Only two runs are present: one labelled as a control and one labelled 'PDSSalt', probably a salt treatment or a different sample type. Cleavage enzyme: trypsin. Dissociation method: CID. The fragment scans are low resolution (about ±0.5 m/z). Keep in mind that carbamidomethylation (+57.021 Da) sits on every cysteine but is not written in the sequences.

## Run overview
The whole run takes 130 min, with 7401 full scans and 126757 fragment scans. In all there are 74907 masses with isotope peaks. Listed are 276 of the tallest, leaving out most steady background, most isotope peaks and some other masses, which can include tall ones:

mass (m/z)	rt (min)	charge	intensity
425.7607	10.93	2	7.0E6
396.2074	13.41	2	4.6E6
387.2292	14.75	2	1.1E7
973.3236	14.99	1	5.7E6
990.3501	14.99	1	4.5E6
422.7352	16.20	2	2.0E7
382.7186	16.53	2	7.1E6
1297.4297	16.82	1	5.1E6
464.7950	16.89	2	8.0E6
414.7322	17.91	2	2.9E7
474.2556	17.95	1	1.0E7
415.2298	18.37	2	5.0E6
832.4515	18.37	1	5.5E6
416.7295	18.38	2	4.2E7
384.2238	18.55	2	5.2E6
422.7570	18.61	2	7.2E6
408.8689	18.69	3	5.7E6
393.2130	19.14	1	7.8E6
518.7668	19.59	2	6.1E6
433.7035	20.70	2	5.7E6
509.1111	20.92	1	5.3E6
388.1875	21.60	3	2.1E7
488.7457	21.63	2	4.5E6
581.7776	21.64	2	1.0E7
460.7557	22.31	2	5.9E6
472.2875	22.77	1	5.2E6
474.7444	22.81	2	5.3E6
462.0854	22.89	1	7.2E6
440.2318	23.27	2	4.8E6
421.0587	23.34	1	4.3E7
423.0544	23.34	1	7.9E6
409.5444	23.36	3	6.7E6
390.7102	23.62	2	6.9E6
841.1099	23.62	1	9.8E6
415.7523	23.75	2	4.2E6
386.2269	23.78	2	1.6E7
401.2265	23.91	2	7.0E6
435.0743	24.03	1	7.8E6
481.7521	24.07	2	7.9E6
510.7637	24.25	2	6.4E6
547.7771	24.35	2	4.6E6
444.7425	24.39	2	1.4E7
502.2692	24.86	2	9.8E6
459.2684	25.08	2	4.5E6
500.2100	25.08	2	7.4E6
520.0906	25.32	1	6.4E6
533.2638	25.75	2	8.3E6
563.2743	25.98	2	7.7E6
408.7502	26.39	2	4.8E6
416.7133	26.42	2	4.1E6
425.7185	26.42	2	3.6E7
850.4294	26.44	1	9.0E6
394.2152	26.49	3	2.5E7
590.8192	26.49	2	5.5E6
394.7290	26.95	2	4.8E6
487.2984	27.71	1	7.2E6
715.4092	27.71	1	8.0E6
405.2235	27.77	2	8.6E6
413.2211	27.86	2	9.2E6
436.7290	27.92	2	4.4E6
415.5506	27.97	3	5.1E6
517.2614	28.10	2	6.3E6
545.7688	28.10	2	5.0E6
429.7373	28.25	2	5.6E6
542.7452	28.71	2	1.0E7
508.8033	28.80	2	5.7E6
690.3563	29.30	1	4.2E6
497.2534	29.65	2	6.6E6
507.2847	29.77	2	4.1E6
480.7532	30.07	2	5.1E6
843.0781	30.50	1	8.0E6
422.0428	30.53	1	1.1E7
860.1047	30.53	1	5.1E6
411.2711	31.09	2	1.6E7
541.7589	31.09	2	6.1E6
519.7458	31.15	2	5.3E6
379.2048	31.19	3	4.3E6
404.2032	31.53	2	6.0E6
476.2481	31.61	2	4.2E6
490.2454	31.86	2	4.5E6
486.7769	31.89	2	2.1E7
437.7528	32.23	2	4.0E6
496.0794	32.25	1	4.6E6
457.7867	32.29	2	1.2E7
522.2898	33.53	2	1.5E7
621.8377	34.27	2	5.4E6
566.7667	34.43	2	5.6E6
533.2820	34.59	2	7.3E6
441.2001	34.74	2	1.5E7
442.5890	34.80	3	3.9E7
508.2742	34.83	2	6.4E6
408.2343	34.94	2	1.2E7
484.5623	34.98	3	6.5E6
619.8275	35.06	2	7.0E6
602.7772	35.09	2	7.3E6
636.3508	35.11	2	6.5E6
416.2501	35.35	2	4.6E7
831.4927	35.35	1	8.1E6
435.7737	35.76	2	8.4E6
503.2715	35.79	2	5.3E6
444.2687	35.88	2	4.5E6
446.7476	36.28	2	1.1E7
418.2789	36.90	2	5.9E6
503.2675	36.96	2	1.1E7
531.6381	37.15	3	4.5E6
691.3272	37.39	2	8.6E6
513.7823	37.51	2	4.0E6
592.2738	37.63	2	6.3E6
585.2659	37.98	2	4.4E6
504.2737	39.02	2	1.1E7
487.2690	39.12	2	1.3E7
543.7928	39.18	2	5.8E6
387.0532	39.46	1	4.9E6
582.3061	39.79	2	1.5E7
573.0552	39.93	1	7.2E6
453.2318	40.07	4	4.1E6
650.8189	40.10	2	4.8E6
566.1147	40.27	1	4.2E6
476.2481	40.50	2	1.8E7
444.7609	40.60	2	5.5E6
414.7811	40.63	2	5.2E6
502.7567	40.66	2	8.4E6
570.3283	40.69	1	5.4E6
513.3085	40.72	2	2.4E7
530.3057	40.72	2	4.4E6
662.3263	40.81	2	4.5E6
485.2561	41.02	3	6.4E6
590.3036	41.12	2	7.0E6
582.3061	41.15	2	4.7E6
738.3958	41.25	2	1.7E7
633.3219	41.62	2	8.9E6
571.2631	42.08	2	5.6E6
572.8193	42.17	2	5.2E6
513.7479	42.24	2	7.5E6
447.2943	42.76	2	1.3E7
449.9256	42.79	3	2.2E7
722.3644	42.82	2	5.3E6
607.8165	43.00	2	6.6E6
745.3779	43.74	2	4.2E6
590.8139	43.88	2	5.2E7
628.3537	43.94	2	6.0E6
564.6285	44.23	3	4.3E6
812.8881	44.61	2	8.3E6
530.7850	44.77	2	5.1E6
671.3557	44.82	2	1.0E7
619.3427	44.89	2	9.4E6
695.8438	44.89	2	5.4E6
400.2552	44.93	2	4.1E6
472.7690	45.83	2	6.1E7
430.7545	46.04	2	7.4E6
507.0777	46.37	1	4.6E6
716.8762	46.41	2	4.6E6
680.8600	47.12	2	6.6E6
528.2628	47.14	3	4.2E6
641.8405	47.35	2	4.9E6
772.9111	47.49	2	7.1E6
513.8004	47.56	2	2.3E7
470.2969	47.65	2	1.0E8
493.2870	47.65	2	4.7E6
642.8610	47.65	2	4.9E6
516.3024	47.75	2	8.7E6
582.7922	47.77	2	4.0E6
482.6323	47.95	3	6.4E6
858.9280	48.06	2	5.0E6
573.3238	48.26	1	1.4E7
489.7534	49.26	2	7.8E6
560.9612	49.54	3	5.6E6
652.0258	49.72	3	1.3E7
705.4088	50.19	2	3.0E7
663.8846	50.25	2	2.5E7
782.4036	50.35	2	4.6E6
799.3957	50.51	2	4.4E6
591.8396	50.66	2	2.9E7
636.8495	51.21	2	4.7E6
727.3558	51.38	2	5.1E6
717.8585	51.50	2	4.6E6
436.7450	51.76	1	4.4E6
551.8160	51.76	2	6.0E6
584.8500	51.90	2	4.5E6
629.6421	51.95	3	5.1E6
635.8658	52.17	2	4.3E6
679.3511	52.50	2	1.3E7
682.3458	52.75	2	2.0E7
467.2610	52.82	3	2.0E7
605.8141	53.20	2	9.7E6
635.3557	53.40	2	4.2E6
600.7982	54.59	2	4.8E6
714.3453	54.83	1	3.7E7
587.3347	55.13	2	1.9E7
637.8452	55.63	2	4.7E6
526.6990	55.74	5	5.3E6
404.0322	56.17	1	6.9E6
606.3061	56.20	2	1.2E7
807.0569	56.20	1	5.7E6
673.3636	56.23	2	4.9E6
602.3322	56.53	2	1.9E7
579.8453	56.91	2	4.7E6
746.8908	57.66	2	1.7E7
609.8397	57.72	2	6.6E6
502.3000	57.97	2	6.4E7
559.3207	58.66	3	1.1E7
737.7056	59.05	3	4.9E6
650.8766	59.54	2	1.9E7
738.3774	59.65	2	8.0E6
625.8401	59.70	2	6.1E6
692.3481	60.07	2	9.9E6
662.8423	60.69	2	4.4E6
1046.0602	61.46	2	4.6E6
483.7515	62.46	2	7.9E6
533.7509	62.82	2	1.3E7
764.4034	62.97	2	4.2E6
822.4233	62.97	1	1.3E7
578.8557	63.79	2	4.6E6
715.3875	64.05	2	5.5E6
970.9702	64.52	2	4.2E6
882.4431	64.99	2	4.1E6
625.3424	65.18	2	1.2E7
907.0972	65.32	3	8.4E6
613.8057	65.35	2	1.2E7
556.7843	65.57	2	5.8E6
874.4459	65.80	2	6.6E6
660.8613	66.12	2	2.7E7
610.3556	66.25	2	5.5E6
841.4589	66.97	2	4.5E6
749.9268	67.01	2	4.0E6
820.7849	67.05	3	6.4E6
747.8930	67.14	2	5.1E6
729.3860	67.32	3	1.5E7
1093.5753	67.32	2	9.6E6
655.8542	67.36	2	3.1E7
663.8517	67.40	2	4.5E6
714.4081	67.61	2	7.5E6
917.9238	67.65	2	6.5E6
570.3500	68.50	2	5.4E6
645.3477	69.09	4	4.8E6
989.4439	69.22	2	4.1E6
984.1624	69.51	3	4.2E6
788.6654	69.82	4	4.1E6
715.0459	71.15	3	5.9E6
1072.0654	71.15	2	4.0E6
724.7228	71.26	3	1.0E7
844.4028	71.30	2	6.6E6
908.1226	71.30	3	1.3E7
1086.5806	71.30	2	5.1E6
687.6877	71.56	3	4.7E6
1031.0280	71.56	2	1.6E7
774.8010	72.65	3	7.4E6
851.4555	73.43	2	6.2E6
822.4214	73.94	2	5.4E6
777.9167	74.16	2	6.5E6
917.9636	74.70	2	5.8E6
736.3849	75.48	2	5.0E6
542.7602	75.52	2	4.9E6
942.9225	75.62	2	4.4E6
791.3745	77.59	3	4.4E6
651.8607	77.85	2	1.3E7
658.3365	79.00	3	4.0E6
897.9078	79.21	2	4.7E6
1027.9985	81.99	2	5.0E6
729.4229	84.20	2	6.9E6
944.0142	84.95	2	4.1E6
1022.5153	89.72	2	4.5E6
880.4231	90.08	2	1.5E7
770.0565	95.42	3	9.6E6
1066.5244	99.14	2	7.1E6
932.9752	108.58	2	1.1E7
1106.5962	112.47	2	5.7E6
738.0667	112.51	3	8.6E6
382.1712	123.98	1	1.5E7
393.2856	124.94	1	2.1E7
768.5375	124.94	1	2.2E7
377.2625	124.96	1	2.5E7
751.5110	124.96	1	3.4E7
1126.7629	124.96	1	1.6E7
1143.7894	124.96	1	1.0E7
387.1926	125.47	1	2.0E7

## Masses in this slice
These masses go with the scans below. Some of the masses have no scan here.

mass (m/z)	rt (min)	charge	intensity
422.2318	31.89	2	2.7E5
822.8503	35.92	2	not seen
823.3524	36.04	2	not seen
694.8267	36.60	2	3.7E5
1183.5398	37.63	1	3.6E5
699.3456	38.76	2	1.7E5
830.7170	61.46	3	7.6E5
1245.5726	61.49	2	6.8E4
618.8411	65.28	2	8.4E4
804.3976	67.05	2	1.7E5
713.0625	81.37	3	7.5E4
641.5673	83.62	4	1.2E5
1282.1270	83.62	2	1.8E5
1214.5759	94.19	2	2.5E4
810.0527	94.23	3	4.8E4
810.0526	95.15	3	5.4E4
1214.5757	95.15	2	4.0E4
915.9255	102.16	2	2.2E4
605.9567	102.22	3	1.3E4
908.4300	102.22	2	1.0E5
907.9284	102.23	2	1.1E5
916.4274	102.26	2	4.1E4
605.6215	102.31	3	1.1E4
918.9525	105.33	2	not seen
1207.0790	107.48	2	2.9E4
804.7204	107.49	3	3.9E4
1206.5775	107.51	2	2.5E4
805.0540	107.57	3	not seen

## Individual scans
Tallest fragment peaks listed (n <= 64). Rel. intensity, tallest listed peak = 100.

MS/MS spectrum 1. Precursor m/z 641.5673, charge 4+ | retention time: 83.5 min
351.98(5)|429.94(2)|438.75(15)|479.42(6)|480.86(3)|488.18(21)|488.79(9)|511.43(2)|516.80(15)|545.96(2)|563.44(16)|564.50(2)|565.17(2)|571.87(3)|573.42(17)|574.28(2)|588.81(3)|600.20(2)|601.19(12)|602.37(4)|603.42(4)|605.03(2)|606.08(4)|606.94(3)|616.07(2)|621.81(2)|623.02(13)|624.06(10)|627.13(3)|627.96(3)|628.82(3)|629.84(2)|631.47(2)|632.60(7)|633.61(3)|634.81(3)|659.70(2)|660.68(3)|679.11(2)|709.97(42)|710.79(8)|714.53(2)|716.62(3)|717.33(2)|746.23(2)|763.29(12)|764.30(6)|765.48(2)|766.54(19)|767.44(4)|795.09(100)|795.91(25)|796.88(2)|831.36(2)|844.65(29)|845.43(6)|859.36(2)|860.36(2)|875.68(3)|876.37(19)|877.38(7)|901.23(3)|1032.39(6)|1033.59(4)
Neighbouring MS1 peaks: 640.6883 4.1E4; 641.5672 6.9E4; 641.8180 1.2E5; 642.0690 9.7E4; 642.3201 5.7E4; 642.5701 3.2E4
ID: QEAAEAYLVGLFEDTNLCAIHAK 0.90
Fragment matches: 709.97 = y12 2+ | 766.54 = y13 2+ | 795.09 = y14 2+ | 844.65 = y15 2+ | 563.44 = y15 3+ | 601.19 = y16 3+ | 600.20 = b6 | 763.29 = b7 | 438.75 = b8 2+ | 488.18 = b9 2+ | 1032.39 = b10 | 516.80 = b10 2+ | 573.42 = b11 2+ | 859.36 = b8-NH3 | 876.37 = b8 or b16 2+ | 764.30 = b7 M+1

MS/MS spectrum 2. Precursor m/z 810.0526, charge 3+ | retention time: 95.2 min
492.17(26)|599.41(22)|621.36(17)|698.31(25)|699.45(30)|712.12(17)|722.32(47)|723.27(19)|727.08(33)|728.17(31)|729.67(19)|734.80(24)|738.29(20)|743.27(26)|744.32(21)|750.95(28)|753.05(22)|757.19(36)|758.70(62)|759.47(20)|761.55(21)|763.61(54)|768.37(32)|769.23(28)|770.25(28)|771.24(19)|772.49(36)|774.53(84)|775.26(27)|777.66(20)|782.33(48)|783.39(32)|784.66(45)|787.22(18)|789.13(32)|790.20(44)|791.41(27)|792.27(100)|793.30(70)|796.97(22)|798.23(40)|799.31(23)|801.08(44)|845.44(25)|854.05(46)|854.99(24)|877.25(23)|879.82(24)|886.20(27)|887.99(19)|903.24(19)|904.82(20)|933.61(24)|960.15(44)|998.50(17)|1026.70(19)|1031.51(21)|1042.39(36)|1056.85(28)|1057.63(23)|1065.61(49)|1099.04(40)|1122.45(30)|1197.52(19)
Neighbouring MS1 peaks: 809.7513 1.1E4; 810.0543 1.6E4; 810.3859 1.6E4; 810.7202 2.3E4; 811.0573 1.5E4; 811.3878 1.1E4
ID: NALDFNDLGATVM(ox)DNVTEFLGR 0.99
Fragment matches: 492.17 = y4 | 621.36 = y5 | 722.32 = y6 | 1197.52 = y10 | 599.41 = y10 2+ | 699.45 = y12 2+ | 734.80 = y13 2+ | 763.61 = y14 2+ | 877.25 = y16 2+ | 1065.61 = y19 2+ | 1122.45 = y20 2+ | 790.20 = b7 | 903.24 = b8 | 1031.51 = b10 | 854.05 = b16 2+ | 1042.39 = b19 2+ | 1099.04 = b20 2+ | 886.20 = b8-NH3 | 960.15 = b9 or b18-H2O 2+ | 723.27 = y6 M+1

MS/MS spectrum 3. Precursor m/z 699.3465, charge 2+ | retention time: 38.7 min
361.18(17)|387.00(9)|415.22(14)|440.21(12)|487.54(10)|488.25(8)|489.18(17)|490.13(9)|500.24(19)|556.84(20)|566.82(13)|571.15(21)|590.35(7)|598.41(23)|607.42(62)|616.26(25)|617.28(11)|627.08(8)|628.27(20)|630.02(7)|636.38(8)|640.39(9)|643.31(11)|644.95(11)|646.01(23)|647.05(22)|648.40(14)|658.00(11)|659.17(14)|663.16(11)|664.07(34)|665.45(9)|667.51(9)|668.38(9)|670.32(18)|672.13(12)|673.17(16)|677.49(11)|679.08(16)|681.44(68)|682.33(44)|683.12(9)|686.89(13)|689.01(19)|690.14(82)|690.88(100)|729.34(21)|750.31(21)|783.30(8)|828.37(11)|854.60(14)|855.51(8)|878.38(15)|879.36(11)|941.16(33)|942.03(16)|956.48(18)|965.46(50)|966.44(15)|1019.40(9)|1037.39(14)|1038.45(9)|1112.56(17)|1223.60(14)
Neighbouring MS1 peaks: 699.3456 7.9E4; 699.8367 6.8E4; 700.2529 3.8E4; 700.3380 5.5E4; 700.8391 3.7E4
ID: ALTFSQCTQSVR 0.99
Fragment matches: 361.18 = y3 | 489.18 = y4 | 590.35 = y5 | 750.31 = y6 | 878.38 = y7 | 965.46 = y8 | 1112.56 = y9 | 556.84 = y9 2+ | 607.42 = y10 2+ | 664.07 = y11 2+ | 648.40 = b6 | 1037.39 = b9 | 1223.60 = b11 | 415.22 = b4-H2O | 1019.40 = b9-H2O | 690.14 = parent-H2O 2+ | 879.36 = y7 M+1 | 966.44 = y8 M+1 | 1038.45 = b9 M+1

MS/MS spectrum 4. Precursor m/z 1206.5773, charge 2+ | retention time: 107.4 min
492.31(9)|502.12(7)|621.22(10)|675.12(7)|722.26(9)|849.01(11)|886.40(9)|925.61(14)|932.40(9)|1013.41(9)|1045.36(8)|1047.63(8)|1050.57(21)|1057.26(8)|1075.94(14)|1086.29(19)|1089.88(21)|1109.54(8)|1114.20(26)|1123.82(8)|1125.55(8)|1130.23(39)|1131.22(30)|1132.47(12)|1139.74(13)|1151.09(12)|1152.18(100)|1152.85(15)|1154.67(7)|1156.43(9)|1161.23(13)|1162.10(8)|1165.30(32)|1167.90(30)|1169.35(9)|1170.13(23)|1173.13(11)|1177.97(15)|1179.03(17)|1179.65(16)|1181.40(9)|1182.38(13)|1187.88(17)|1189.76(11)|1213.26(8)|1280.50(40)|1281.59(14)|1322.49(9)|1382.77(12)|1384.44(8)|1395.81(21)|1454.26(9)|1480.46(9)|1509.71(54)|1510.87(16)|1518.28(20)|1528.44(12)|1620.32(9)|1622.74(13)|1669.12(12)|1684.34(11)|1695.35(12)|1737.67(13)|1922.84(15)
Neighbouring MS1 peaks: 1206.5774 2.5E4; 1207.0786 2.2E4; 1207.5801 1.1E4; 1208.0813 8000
Against scan 2, the neutral mass is about 16.00 Da lighter. The peaks in common include scan 2's y4, y5 and y6. Shifted by that mass, divided by the ion's charge: scan 2's y10 to 1181.40, y20 2+ to 1114.20.
ID: NALDFNDLGATVMDNVTEFLGR 0.99
Fragment matches: 492.31 = y4 | 621.22 = y5 | 722.26 = y6 | 1050.57 = y9 | 1181.40 = y10 | 1280.50 = y11 | 1509.71 = y14 | 1622.74 = y15 | 1737.67 = y16 | 1114.20 = y20 2+ | 675.12 = b6 | 1132.47 = b11 | 886.40 = b8-NH3 | 1013.41 = b10-H2O | 932.40 = a9 | 1281.59 = y11 M+1 | 1510.87 = y14 M+1

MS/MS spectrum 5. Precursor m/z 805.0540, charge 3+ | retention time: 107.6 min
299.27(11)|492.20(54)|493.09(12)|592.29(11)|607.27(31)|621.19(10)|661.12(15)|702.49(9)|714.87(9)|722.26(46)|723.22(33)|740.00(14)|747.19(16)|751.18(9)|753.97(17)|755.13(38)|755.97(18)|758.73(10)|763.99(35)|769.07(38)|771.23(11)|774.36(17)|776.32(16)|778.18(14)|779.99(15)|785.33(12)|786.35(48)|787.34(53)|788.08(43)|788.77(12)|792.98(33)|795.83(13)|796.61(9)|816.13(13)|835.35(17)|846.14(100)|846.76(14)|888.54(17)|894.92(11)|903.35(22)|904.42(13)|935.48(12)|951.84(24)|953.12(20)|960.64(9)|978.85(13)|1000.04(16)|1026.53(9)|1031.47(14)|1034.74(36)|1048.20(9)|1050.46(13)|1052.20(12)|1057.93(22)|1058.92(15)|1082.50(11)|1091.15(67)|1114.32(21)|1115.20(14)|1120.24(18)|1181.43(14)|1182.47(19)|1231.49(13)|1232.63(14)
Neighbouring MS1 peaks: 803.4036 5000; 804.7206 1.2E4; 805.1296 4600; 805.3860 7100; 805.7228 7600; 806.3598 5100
ID: NALDFNDLGATVMDNVTEFLGR picked at isotope +1 0.99
Fragment matches: 492.20 = y4 | 621.19 = y5 | 722.26 = y6 | 935.48 = y8 | 1050.46 = y9 | 1181.43 = y10 | 755.13 = y14 2+ | 1000.04 = y18 2+ | 1057.93 = y19 2+ | 299.27 = b3 | 903.35 = b8 | 1031.47 = b10 | 1231.49 = b12 | 846.14 = b16 2+ | 1034.74 = b19 2+ | 1091.15 = b20 2+ | 607.27 = b12-H2O 2+ | 787.34 = b15-H2O 2+ | 1114.32 = y20 2+ or b11-H2O | 493.09 = y4 M+1 | 904.42 = b8 M+1

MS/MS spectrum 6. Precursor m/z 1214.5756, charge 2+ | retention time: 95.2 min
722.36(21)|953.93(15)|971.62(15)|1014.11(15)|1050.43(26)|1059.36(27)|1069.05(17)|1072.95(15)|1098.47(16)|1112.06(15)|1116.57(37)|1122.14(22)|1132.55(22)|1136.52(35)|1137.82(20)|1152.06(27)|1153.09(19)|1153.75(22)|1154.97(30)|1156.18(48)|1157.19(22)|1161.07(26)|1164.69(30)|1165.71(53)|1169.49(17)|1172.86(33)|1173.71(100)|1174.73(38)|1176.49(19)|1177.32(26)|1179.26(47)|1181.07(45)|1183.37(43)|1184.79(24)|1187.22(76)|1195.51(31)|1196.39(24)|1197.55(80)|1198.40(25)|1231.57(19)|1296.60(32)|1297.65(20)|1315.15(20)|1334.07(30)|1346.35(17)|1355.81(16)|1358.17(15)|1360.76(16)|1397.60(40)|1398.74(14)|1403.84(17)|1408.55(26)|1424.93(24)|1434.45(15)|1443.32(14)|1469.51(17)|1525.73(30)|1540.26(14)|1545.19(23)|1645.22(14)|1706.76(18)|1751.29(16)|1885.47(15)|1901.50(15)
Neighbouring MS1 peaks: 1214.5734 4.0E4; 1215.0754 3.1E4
The same neutral mass as scan 2, at another charge and at about the same time. Recurring here: scan 2's y6, y10 and y20 2+.
ID: NALDFNDLGATVM(ox)DNVTEFLGR 0.90
Fragment matches: 722.36 = y6 | 1050.43 = y9 | 1197.55 = y10 | 1296.60 = y11 | 1397.60 = y12 | 1525.73 = y14 | 1122.14 = y20 2+ | 1132.55 = b11 | 1231.57 = b12 | 1706.76 = b16 | 1198.40 = y10 M+1 | 1297.65 = y11 M+1 | 1398.74 = y12 M+1

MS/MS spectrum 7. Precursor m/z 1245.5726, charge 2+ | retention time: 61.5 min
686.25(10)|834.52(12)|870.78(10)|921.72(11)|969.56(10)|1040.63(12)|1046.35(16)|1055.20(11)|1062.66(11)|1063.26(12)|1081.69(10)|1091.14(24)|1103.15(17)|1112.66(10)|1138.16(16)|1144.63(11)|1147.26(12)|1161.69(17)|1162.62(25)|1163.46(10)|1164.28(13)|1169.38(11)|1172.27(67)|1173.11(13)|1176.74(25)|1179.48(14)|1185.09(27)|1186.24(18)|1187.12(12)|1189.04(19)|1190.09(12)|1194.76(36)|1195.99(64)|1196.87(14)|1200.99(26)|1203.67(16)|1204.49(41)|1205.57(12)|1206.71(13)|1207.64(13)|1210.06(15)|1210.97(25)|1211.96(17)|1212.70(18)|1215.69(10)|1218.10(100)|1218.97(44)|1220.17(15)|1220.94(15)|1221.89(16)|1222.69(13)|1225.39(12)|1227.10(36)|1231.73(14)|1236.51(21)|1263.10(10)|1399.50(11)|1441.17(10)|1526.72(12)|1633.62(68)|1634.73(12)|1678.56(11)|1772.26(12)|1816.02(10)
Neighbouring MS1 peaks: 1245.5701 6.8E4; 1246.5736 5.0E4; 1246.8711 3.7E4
ID: INAQLTSEPHYSQGMFNFDYK 0.90
Fragment matches: 686.25 = y5 | 1399.50 = y11 | 1633.62 = y13 | 1189.04 = y20 2+ | 1526.72 = b14 | 1172.27 = b20 2+ | 1634.73 = y13 M+1

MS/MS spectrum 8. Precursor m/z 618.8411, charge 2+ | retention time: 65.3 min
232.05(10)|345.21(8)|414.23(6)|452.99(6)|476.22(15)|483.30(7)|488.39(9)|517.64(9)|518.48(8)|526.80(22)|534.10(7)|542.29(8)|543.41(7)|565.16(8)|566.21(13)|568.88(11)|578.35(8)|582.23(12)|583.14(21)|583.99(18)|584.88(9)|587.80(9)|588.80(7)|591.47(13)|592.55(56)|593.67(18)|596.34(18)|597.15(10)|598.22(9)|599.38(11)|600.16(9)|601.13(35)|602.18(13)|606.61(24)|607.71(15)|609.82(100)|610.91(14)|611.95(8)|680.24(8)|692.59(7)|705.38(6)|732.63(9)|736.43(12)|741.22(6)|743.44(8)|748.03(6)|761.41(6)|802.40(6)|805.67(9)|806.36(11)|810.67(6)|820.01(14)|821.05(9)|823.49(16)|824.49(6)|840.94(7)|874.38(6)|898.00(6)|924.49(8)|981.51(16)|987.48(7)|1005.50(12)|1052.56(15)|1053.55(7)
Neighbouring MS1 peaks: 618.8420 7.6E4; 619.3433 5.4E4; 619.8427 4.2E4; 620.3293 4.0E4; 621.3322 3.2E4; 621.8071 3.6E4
ID: ALAGTSLFMIGR 0.99
Fragment matches: 232.05 = y2 | 345.21 = y3 | 476.22 = y4 | 736.43 = y6 | 823.49 = y7 | 924.49 = y8 | 981.51 = y9 | 1052.56 = y10 | 526.80 = y10 2+ | 414.23 = b5 | 761.41 = b8 | 1005.50 = b10 | 483.30 = b6-H2O | 596.34 = b7-H2O | 743.44 = b8-H2O | 874.38 = b9-H2O | 987.48 = b10-H2O | 609.82 = parent-H2O 2+ | 824.49 = y7 M+1 | 1053.55 = y10 M+1

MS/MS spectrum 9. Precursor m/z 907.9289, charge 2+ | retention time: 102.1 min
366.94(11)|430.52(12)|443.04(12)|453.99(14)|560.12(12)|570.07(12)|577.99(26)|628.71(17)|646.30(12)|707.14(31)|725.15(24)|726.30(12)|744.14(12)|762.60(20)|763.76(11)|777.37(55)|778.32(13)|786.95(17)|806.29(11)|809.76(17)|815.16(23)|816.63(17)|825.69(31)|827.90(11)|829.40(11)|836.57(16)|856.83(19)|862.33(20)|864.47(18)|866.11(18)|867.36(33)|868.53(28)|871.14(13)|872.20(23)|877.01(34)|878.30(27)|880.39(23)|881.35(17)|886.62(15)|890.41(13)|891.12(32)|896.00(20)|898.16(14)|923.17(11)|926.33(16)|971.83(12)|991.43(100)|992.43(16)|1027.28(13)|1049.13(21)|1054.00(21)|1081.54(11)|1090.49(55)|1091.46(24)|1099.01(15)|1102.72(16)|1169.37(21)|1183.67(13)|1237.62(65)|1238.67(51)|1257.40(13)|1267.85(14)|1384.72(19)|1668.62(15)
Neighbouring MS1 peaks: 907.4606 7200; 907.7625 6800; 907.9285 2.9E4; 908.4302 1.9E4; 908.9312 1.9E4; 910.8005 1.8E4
ID: EDADFFVDVMDIALSK 0.90
Fragment matches: 646.30 = y6 | 777.37 = y7 | 991.43 = y9 | 1090.49 = y10 | 1237.62 = y11 | 1384.72 = y12 | 577.99 = b5 | 725.15 = b6 | 1169.37 = b10 | 1668.62 = b15 | 560.12 = b5-H2O | 707.14 = b6-H2O | 806.29 = b7-H2O | 726.30 = b6 M+1 | 778.32 = y7 M+1 | 992.43 = y9 M+1 | 1091.46 = y10 M+1 | 1238.67 = y11 M+1

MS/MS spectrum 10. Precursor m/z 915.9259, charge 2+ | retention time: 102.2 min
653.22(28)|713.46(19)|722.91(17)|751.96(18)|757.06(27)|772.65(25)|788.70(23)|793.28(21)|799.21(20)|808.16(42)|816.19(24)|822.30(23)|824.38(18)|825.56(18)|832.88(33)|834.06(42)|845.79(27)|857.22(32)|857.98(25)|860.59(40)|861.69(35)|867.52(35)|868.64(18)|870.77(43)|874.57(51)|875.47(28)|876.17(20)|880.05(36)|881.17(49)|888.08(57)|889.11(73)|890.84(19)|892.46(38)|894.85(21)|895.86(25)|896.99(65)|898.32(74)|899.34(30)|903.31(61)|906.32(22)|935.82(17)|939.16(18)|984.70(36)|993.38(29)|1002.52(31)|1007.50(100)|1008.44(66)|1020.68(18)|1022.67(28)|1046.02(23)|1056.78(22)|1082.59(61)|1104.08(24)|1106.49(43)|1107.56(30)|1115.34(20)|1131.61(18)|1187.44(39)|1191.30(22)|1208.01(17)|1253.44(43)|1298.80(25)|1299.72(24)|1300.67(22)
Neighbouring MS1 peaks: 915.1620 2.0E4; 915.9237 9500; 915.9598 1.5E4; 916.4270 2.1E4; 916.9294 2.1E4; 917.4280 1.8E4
Compared with scan 9, the neutral mass is about 15.99 Da heavier. Shifted by that mass: scan 9's y7 to 793.28, y9 to 1007.50, y10 to 1106.49, y11 to 1253.44.
ID: EDADFFVDVM(ox)DIALSK 0.90
Fragment matches: 793.28 = y7 | 892.46 = y8 | 1007.50 = y9 | 1106.49 = y10 | 1253.44 = y11 | 824.38 = b7 | 939.16 = b8 | 1008.44 = y9 M+1 | 1107.56 = y10 M+1

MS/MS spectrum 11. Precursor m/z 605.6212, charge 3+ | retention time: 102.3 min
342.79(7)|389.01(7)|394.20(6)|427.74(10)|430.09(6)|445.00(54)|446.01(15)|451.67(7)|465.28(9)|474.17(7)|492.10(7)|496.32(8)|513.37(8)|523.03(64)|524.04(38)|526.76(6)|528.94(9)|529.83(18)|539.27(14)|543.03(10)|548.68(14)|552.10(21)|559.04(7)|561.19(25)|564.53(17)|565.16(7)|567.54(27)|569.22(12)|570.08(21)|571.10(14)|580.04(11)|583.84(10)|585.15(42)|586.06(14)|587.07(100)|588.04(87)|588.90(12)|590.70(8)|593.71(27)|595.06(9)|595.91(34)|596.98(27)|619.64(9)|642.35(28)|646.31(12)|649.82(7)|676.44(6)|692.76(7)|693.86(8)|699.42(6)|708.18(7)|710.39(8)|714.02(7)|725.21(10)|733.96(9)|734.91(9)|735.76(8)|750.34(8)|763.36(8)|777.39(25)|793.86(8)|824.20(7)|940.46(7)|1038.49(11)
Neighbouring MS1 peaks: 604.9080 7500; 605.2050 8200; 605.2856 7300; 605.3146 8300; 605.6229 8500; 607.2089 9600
Same neutral mass as scan 9, at another charge and at about the same time. The peaks in common include scan 9's b6, y6 and y7.
ID: EDADFFVDVMDIALSK 0.90
Fragment matches: 646.31 = y6 | 777.39 = y7 | 496.32 = y9 2+ | 619.64 = y11 2+ | 750.34 = y13 2+ | 725.21 = b6 | 824.20 = b7 | 1038.49 = b9 | 585.15 = b10 2+ | 699.42 = b12 2+ | 734.91 = b13 2+ | 513.37 = y5-H2O

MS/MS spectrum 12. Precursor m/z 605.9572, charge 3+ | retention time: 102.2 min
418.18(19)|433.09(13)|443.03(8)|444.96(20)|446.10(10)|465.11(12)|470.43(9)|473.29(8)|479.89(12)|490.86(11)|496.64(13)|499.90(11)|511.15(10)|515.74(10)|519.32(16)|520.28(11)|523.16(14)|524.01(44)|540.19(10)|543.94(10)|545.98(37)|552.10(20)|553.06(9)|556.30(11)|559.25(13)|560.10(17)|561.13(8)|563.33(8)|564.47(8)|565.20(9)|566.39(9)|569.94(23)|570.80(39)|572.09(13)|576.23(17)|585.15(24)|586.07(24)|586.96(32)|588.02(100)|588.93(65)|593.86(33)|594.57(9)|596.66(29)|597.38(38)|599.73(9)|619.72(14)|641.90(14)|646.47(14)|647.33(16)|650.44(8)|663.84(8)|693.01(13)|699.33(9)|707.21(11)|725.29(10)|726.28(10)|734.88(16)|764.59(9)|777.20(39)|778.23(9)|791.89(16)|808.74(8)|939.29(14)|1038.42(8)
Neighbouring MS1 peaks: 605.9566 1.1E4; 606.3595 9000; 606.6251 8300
ID: EDADFFVDVMDIALSK picked at isotope +1 0.90
Fragment matches: 418.18 = y4 | 646.47 = y6 | 777.20 = y7 | 545.98 = y10 2+ | 693.01 = y12 2+ | 725.29 = b6 | 939.29 = b8 | 470.43 = b8 2+ | 1038.42 = b9 | 585.15 = b10 2+ | 699.33 = b12 2+ | 734.88 = b13 2+ | 560.10 = b5-H2O | 707.21 = b6-H2O | 599.73 = parent-H2O 3+ | 561.13 = b5-H2O M+1 | 778.23 = y7 M+1

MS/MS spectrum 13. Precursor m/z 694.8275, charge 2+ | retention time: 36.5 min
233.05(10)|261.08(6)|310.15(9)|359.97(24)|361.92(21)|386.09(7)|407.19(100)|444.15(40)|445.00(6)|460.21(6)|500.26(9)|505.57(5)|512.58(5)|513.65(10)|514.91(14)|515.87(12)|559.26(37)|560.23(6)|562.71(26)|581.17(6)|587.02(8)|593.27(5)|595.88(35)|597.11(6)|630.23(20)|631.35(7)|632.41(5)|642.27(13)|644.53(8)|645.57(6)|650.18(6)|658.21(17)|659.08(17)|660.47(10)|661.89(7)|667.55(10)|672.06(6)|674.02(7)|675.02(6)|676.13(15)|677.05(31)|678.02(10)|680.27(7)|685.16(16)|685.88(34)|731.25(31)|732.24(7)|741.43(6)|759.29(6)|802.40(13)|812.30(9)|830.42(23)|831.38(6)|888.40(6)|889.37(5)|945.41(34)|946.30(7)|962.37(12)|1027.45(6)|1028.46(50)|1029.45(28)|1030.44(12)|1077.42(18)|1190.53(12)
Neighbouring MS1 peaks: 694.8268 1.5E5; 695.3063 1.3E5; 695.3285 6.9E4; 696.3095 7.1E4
ID: VVLDCATADPDGR 0.98
Fragment matches: 444.15 = y4 | 559.26 = y5 | 630.23 = y6 | 731.25 = y7 | 802.40 = y8 | 962.37 = y9 | 1077.42 = y10 | 1190.53 = y11 | 595.88 = y11 2+ | 658.21 = b6 | 759.29 = b7 | 830.42 = b8 | 945.41 = b9 | 741.43 = b7-H2O | 812.30 = b8-H2O | 685.88 = parent-H2O 2+ | 445.00 = y4 M+1 | 560.23 = y5 M+1 | 631.35 = y6 M+1 | 732.24 = y7 M+1 | 831.38 = b8 M+1 | 946.30 = b9 M+1

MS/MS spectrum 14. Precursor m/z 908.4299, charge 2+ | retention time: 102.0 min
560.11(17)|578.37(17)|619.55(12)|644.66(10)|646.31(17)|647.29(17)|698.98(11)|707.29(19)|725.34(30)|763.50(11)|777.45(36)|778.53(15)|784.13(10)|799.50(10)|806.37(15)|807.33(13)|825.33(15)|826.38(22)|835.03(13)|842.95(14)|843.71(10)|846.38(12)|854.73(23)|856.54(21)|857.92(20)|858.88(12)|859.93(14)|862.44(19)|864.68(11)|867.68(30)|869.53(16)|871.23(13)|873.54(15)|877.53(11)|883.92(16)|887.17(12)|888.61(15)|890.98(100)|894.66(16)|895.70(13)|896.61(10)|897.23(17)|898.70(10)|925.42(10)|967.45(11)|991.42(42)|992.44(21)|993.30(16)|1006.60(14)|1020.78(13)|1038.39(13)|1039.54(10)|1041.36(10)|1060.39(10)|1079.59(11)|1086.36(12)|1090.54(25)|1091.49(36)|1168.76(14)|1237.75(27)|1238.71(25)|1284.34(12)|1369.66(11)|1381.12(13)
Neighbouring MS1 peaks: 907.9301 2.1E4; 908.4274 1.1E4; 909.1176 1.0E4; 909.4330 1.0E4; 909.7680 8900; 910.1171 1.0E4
ID: EDADFFVDVMDIALSK picked at isotope +1 0.90
Fragment matches: 646.31 = y6 | 777.45 = y7 | 991.42 = y9 | 1090.54 = y10 | 1237.75 = y11 | 619.55 = y11 2+ | 578.37 = b5 | 725.34 = b6 | 1038.39 = b9 | 1284.34 = b11 | 560.11 = b5-H2O | 707.29 = b6-H2O | 806.37 = b7-H2O | 778.53 = y7 M+1 | 992.44 = y9 M+1 | 1039.54 = b9 M+1 | 1238.71 = y11 M+1

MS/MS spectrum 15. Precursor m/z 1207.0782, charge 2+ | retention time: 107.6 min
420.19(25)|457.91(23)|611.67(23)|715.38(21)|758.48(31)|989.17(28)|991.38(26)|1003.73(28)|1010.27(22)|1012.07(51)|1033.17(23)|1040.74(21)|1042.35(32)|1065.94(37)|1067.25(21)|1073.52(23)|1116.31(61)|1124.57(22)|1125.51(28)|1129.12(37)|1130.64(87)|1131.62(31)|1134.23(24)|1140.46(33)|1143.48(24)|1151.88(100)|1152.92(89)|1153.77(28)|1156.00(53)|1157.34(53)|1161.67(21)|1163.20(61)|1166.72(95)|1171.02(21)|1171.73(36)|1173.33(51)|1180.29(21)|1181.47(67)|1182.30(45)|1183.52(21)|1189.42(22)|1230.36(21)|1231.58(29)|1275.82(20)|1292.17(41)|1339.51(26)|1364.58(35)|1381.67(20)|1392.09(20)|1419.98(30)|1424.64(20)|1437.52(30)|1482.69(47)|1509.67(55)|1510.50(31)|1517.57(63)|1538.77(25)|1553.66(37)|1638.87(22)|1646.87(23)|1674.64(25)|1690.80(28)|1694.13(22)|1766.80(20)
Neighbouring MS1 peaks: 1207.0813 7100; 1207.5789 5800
ID: NALDFNDLGATVMDNVTEFLGR picked at isotope +1 0.60; none of these 0.40
Fragment matches: 1181.47 = y10 | 1381.67 = y12 | 1509.67 = y14 | 1231.58 = b12 | 1690.80 = b16 | 1182.30 = y10 M+1 | 1510.50 = y14 M+1

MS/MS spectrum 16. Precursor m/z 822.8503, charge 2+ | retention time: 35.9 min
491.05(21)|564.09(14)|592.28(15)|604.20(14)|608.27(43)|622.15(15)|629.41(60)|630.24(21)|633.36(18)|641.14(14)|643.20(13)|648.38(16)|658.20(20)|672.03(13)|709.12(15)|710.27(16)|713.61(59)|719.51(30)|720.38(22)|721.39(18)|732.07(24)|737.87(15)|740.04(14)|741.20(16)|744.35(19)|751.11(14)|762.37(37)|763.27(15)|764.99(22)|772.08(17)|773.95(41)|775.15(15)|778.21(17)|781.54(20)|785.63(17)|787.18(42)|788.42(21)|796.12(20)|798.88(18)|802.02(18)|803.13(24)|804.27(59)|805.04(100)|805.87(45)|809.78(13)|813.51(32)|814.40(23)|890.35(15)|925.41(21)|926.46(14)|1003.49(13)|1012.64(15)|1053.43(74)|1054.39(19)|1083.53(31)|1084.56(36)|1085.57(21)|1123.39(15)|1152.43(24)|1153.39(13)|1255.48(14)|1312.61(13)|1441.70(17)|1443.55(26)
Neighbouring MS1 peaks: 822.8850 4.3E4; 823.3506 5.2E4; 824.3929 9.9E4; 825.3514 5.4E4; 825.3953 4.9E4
ID: AFNCVYQEQDGEGK 0.99
Fragment matches: 633.36 = y6 | 762.37 = y7 | 890.35 = y8 | 1053.43 = y9 | 1152.43 = y10 | 713.61 = y12 2+ | 787.18 = y13 2+ | 592.28 = b5 | 1255.48 = b10 | 1441.70 = b12 | 744.35 = y7-H2O | 1123.39 = b9-NH3 | 1312.61 = y11 or b11 | 813.51 = parent-H2O 2+ | 763.27 = y7 M+1 | 1054.39 = y9 M+1 | 1153.39 = y10 M+1

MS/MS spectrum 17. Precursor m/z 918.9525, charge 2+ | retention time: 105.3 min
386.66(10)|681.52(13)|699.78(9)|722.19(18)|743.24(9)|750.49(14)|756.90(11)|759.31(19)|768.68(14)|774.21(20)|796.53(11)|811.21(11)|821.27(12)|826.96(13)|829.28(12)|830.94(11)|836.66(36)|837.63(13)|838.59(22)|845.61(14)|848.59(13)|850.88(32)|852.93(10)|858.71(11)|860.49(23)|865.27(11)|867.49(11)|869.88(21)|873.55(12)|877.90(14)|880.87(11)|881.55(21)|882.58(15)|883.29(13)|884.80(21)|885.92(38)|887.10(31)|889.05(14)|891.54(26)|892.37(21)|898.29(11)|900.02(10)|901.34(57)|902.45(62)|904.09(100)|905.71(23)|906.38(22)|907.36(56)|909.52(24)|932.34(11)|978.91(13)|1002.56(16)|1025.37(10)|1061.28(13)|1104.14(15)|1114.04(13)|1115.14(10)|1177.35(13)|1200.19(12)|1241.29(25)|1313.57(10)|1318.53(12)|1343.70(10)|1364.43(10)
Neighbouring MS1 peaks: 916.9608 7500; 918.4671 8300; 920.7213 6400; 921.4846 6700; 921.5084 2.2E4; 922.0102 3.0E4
ID: unknown

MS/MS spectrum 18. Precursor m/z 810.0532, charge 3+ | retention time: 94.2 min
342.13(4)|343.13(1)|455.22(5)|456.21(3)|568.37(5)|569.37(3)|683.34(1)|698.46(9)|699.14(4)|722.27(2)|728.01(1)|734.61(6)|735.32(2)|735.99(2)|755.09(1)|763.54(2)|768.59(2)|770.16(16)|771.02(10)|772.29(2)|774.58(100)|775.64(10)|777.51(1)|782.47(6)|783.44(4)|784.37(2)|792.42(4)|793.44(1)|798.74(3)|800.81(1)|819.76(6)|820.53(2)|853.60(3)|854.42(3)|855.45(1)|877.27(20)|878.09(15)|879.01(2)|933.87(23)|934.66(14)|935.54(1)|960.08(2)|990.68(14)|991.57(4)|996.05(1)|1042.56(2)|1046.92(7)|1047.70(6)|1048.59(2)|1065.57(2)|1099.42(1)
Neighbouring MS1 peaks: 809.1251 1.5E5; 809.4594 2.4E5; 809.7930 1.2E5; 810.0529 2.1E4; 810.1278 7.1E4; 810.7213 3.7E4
ID: NALDFNDLGATVM(ox)DNVTEFLGR 0.90
Fragment matches: 763.54 = y14 2+ | 877.27 = y16 2+

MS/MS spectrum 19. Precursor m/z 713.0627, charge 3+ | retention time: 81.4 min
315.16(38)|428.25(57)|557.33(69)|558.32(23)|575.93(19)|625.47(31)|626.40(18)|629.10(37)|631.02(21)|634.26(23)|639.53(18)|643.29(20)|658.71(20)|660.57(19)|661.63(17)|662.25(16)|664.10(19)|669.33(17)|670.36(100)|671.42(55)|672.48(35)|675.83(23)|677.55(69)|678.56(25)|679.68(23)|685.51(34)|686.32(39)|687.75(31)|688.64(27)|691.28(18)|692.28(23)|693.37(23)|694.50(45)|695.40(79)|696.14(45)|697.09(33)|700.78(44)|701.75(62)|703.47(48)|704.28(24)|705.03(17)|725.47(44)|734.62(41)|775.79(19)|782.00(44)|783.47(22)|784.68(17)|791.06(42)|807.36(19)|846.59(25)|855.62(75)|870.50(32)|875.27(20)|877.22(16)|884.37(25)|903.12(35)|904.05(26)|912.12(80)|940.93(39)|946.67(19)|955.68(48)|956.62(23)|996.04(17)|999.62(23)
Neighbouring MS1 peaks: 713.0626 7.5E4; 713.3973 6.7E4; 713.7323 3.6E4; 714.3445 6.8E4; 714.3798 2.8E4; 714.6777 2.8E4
ID: LNSAEKPGDLLESLLELPAK 0.99
Fragment matches: 428.25 = y4 | 557.33 = y5 | 670.36 = y6 | 783.47 = y7 | 870.50 = y8 | 999.62 = y9 | 955.68 = y18 2+ | 643.29 = b6 | 634.26 = b12 2+ | 734.62 = b14 2+ | 791.06 = b15 2+ | 855.62 = b16 2+ | 996.04 = b19 2+ | 946.67 = y18-H2O 2+ | 846.59 = b16-H2O 2+ | 884.37 = a9 | 315.16 = y3 or b3 | 912.12 = y17 2+ or b17 2+ | 558.32 = y5 M+1 | 671.42 = y6 M+1

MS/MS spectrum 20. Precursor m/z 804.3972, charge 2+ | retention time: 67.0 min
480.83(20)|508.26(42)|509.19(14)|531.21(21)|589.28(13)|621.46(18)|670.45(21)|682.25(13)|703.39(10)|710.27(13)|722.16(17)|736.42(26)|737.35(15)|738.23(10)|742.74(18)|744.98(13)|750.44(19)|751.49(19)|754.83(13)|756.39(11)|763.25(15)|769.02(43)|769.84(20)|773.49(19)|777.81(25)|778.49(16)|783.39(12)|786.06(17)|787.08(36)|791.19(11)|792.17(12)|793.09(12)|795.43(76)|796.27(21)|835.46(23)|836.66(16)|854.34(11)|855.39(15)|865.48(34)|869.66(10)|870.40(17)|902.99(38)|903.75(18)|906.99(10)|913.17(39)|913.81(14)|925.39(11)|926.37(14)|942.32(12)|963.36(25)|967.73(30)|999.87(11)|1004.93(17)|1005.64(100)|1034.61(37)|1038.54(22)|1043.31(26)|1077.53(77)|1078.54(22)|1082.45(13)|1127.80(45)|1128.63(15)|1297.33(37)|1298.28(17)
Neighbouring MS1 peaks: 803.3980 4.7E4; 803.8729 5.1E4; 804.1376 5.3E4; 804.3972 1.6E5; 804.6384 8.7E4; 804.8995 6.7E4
ID: TSDNINQVFEEIAK 0.90
Fragment matches: 589.28 = y5 | 736.42 = y6 | 835.46 = y7 | 963.36 = y8 | 1077.53 = y9 | 531.21 = b5 | 854.34 = b8-H2O | 855.39 = b8-NH3 | 795.43 = parent-H2O 2+ | 737.35 = y6 M+1 | 836.66 = y7 M+1 | 1078.54 = y9 M+1

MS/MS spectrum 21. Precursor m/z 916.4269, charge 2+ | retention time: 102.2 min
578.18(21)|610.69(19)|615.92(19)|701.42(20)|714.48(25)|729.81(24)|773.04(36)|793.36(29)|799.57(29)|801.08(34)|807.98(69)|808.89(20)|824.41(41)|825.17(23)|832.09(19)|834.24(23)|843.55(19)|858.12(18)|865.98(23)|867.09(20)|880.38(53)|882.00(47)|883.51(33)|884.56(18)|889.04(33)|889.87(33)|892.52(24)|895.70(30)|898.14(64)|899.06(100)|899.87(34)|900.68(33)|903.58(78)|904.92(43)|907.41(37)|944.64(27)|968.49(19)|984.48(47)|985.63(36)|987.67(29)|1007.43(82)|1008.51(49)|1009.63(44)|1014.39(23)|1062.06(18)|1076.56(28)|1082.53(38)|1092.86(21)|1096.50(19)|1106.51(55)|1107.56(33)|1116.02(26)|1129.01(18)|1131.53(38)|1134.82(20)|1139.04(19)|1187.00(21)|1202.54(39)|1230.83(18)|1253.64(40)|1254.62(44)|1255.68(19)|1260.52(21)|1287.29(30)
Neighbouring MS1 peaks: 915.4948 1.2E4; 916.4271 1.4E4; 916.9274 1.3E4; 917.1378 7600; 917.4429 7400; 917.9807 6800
ID: EDADFFVDVM(ox)DIALSK picked at isotope +1 0.65; none of these 0.35
Fragment matches: 793.36 = y7 | 892.52 = y8 | 1007.43 = y9 | 1106.51 = y10 | 1253.64 = y11 | 578.18 = b5 | 824.41 = b7 | 1008.51 = y9 M+1 | 1107.56 = y10 M+1

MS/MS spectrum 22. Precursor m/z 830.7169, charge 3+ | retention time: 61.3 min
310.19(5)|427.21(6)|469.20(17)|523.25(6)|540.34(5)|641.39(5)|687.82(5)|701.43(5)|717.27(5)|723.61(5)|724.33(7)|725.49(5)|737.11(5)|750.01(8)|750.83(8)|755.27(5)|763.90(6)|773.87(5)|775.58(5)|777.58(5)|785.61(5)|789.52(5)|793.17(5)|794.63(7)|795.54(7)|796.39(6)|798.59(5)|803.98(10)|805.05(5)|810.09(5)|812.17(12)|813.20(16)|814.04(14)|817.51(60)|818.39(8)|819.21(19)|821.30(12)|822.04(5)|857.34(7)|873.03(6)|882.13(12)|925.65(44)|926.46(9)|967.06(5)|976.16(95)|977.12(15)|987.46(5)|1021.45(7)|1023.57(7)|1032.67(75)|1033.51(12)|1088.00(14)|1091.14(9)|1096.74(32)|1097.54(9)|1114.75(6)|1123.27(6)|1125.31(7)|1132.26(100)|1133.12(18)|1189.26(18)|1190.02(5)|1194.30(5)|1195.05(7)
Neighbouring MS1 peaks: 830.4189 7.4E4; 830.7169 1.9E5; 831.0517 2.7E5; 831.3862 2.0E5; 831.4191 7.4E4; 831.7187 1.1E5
ID: INAQLTSEPHYSQGMFNFDYK 0.99
Fragment matches: 310.19 = y2 | 1021.45 = y8 | 817.51 = y13 2+ | 882.13 = y14 2+ | 925.65 = y15 2+ | 976.16 = y16 2+ | 1032.67 = y17 2+ | 1096.74 = y18 2+ | 1132.26 = y19 2+ | 1189.26 = y20 2+ | 427.21 = b4 | 540.34 = b5 | 641.39 = b6 | 857.34 = b8 | 763.90 = b14 2+ | 1091.14 = b19 2+ | 523.25 = b5-NH3

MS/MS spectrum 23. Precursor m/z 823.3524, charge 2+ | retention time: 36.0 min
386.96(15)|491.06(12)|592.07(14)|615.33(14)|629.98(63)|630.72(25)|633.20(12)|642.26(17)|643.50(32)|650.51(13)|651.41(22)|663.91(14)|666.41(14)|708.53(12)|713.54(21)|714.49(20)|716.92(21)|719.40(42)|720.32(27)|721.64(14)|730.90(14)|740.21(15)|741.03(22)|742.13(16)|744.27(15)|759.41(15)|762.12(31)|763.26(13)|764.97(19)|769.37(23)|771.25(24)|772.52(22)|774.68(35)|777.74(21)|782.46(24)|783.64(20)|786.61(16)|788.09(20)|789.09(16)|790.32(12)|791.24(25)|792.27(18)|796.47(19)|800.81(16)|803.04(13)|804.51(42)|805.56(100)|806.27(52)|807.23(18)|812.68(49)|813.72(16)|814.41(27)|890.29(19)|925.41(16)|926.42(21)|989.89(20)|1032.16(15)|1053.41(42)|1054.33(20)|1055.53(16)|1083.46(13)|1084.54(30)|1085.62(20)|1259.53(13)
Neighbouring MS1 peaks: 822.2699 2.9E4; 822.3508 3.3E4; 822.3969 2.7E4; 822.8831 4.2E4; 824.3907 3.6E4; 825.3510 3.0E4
ID: AFNCVYQEQDGEGK picked at isotope +1 0.65; none of these 0.35
Fragment matches: 633.20 = y6 | 762.12 = y7 | 890.29 = y8 | 1053.41 = y9 | 592.07 = b5 | 615.33 = y6-H2O | 744.27 = y7-H2O | 763.26 = y7 M+1 | 1054.33 = y9 M+1

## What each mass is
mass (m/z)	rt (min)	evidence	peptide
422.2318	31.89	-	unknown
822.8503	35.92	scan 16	AFNCVYQEQDGEGK
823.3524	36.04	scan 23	AFNCVYQEQDGEGK picked at isotope +1 (uncertain)
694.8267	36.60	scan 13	VVLDCATADPDGR
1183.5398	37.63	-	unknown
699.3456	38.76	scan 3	ALTFSQCTQSVR
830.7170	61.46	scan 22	INAQLTSEPHYSQGMFNFDYK
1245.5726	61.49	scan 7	INAQLTSEPHYSQGMFNFDYK
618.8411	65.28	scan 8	ALAGTSLFMIGR
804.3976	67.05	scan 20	TSDNINQVFEEIAK
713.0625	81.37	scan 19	LNSAEKPGDLLESLLELPAK
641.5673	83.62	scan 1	QEAAEAYLVGLFEDTNLCAIHAK
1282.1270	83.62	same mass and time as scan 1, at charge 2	QEAAEAYLVGLFEDTNLCAIHAK
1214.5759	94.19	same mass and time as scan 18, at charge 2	NALDFNDLGATVM(ox)DNVTEFLGR
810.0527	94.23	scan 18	NALDFNDLGATVM(ox)DNVTEFLGR
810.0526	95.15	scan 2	NALDFNDLGATVM(ox)DNVTEFLGR
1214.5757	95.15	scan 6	NALDFNDLGATVM(ox)DNVTEFLGR
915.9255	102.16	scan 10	EDADFFVDVM(ox)DIALSK
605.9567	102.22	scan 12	EDADFFVDVMDIALSK picked at isotope +1
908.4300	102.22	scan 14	EDADFFVDVMDIALSK picked at isotope +1
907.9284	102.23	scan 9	EDADFFVDVMDIALSK
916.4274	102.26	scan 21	EDADFFVDVM(ox)DIALSK picked at isotope +1 (uncertain)
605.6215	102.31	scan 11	EDADFFVDVMDIALSK
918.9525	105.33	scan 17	unknown
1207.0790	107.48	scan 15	NALDFNDLGATVMDNVTEFLGR picked at isotope +1 (uncertain)
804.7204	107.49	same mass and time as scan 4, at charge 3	NALDFNDLGATVMDNVTEFLGR
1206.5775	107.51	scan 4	NALDFNDLGATVMDNVTEFLGR
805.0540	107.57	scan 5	NALDFNDLGATVMDNVTEFLGR picked at isotope +1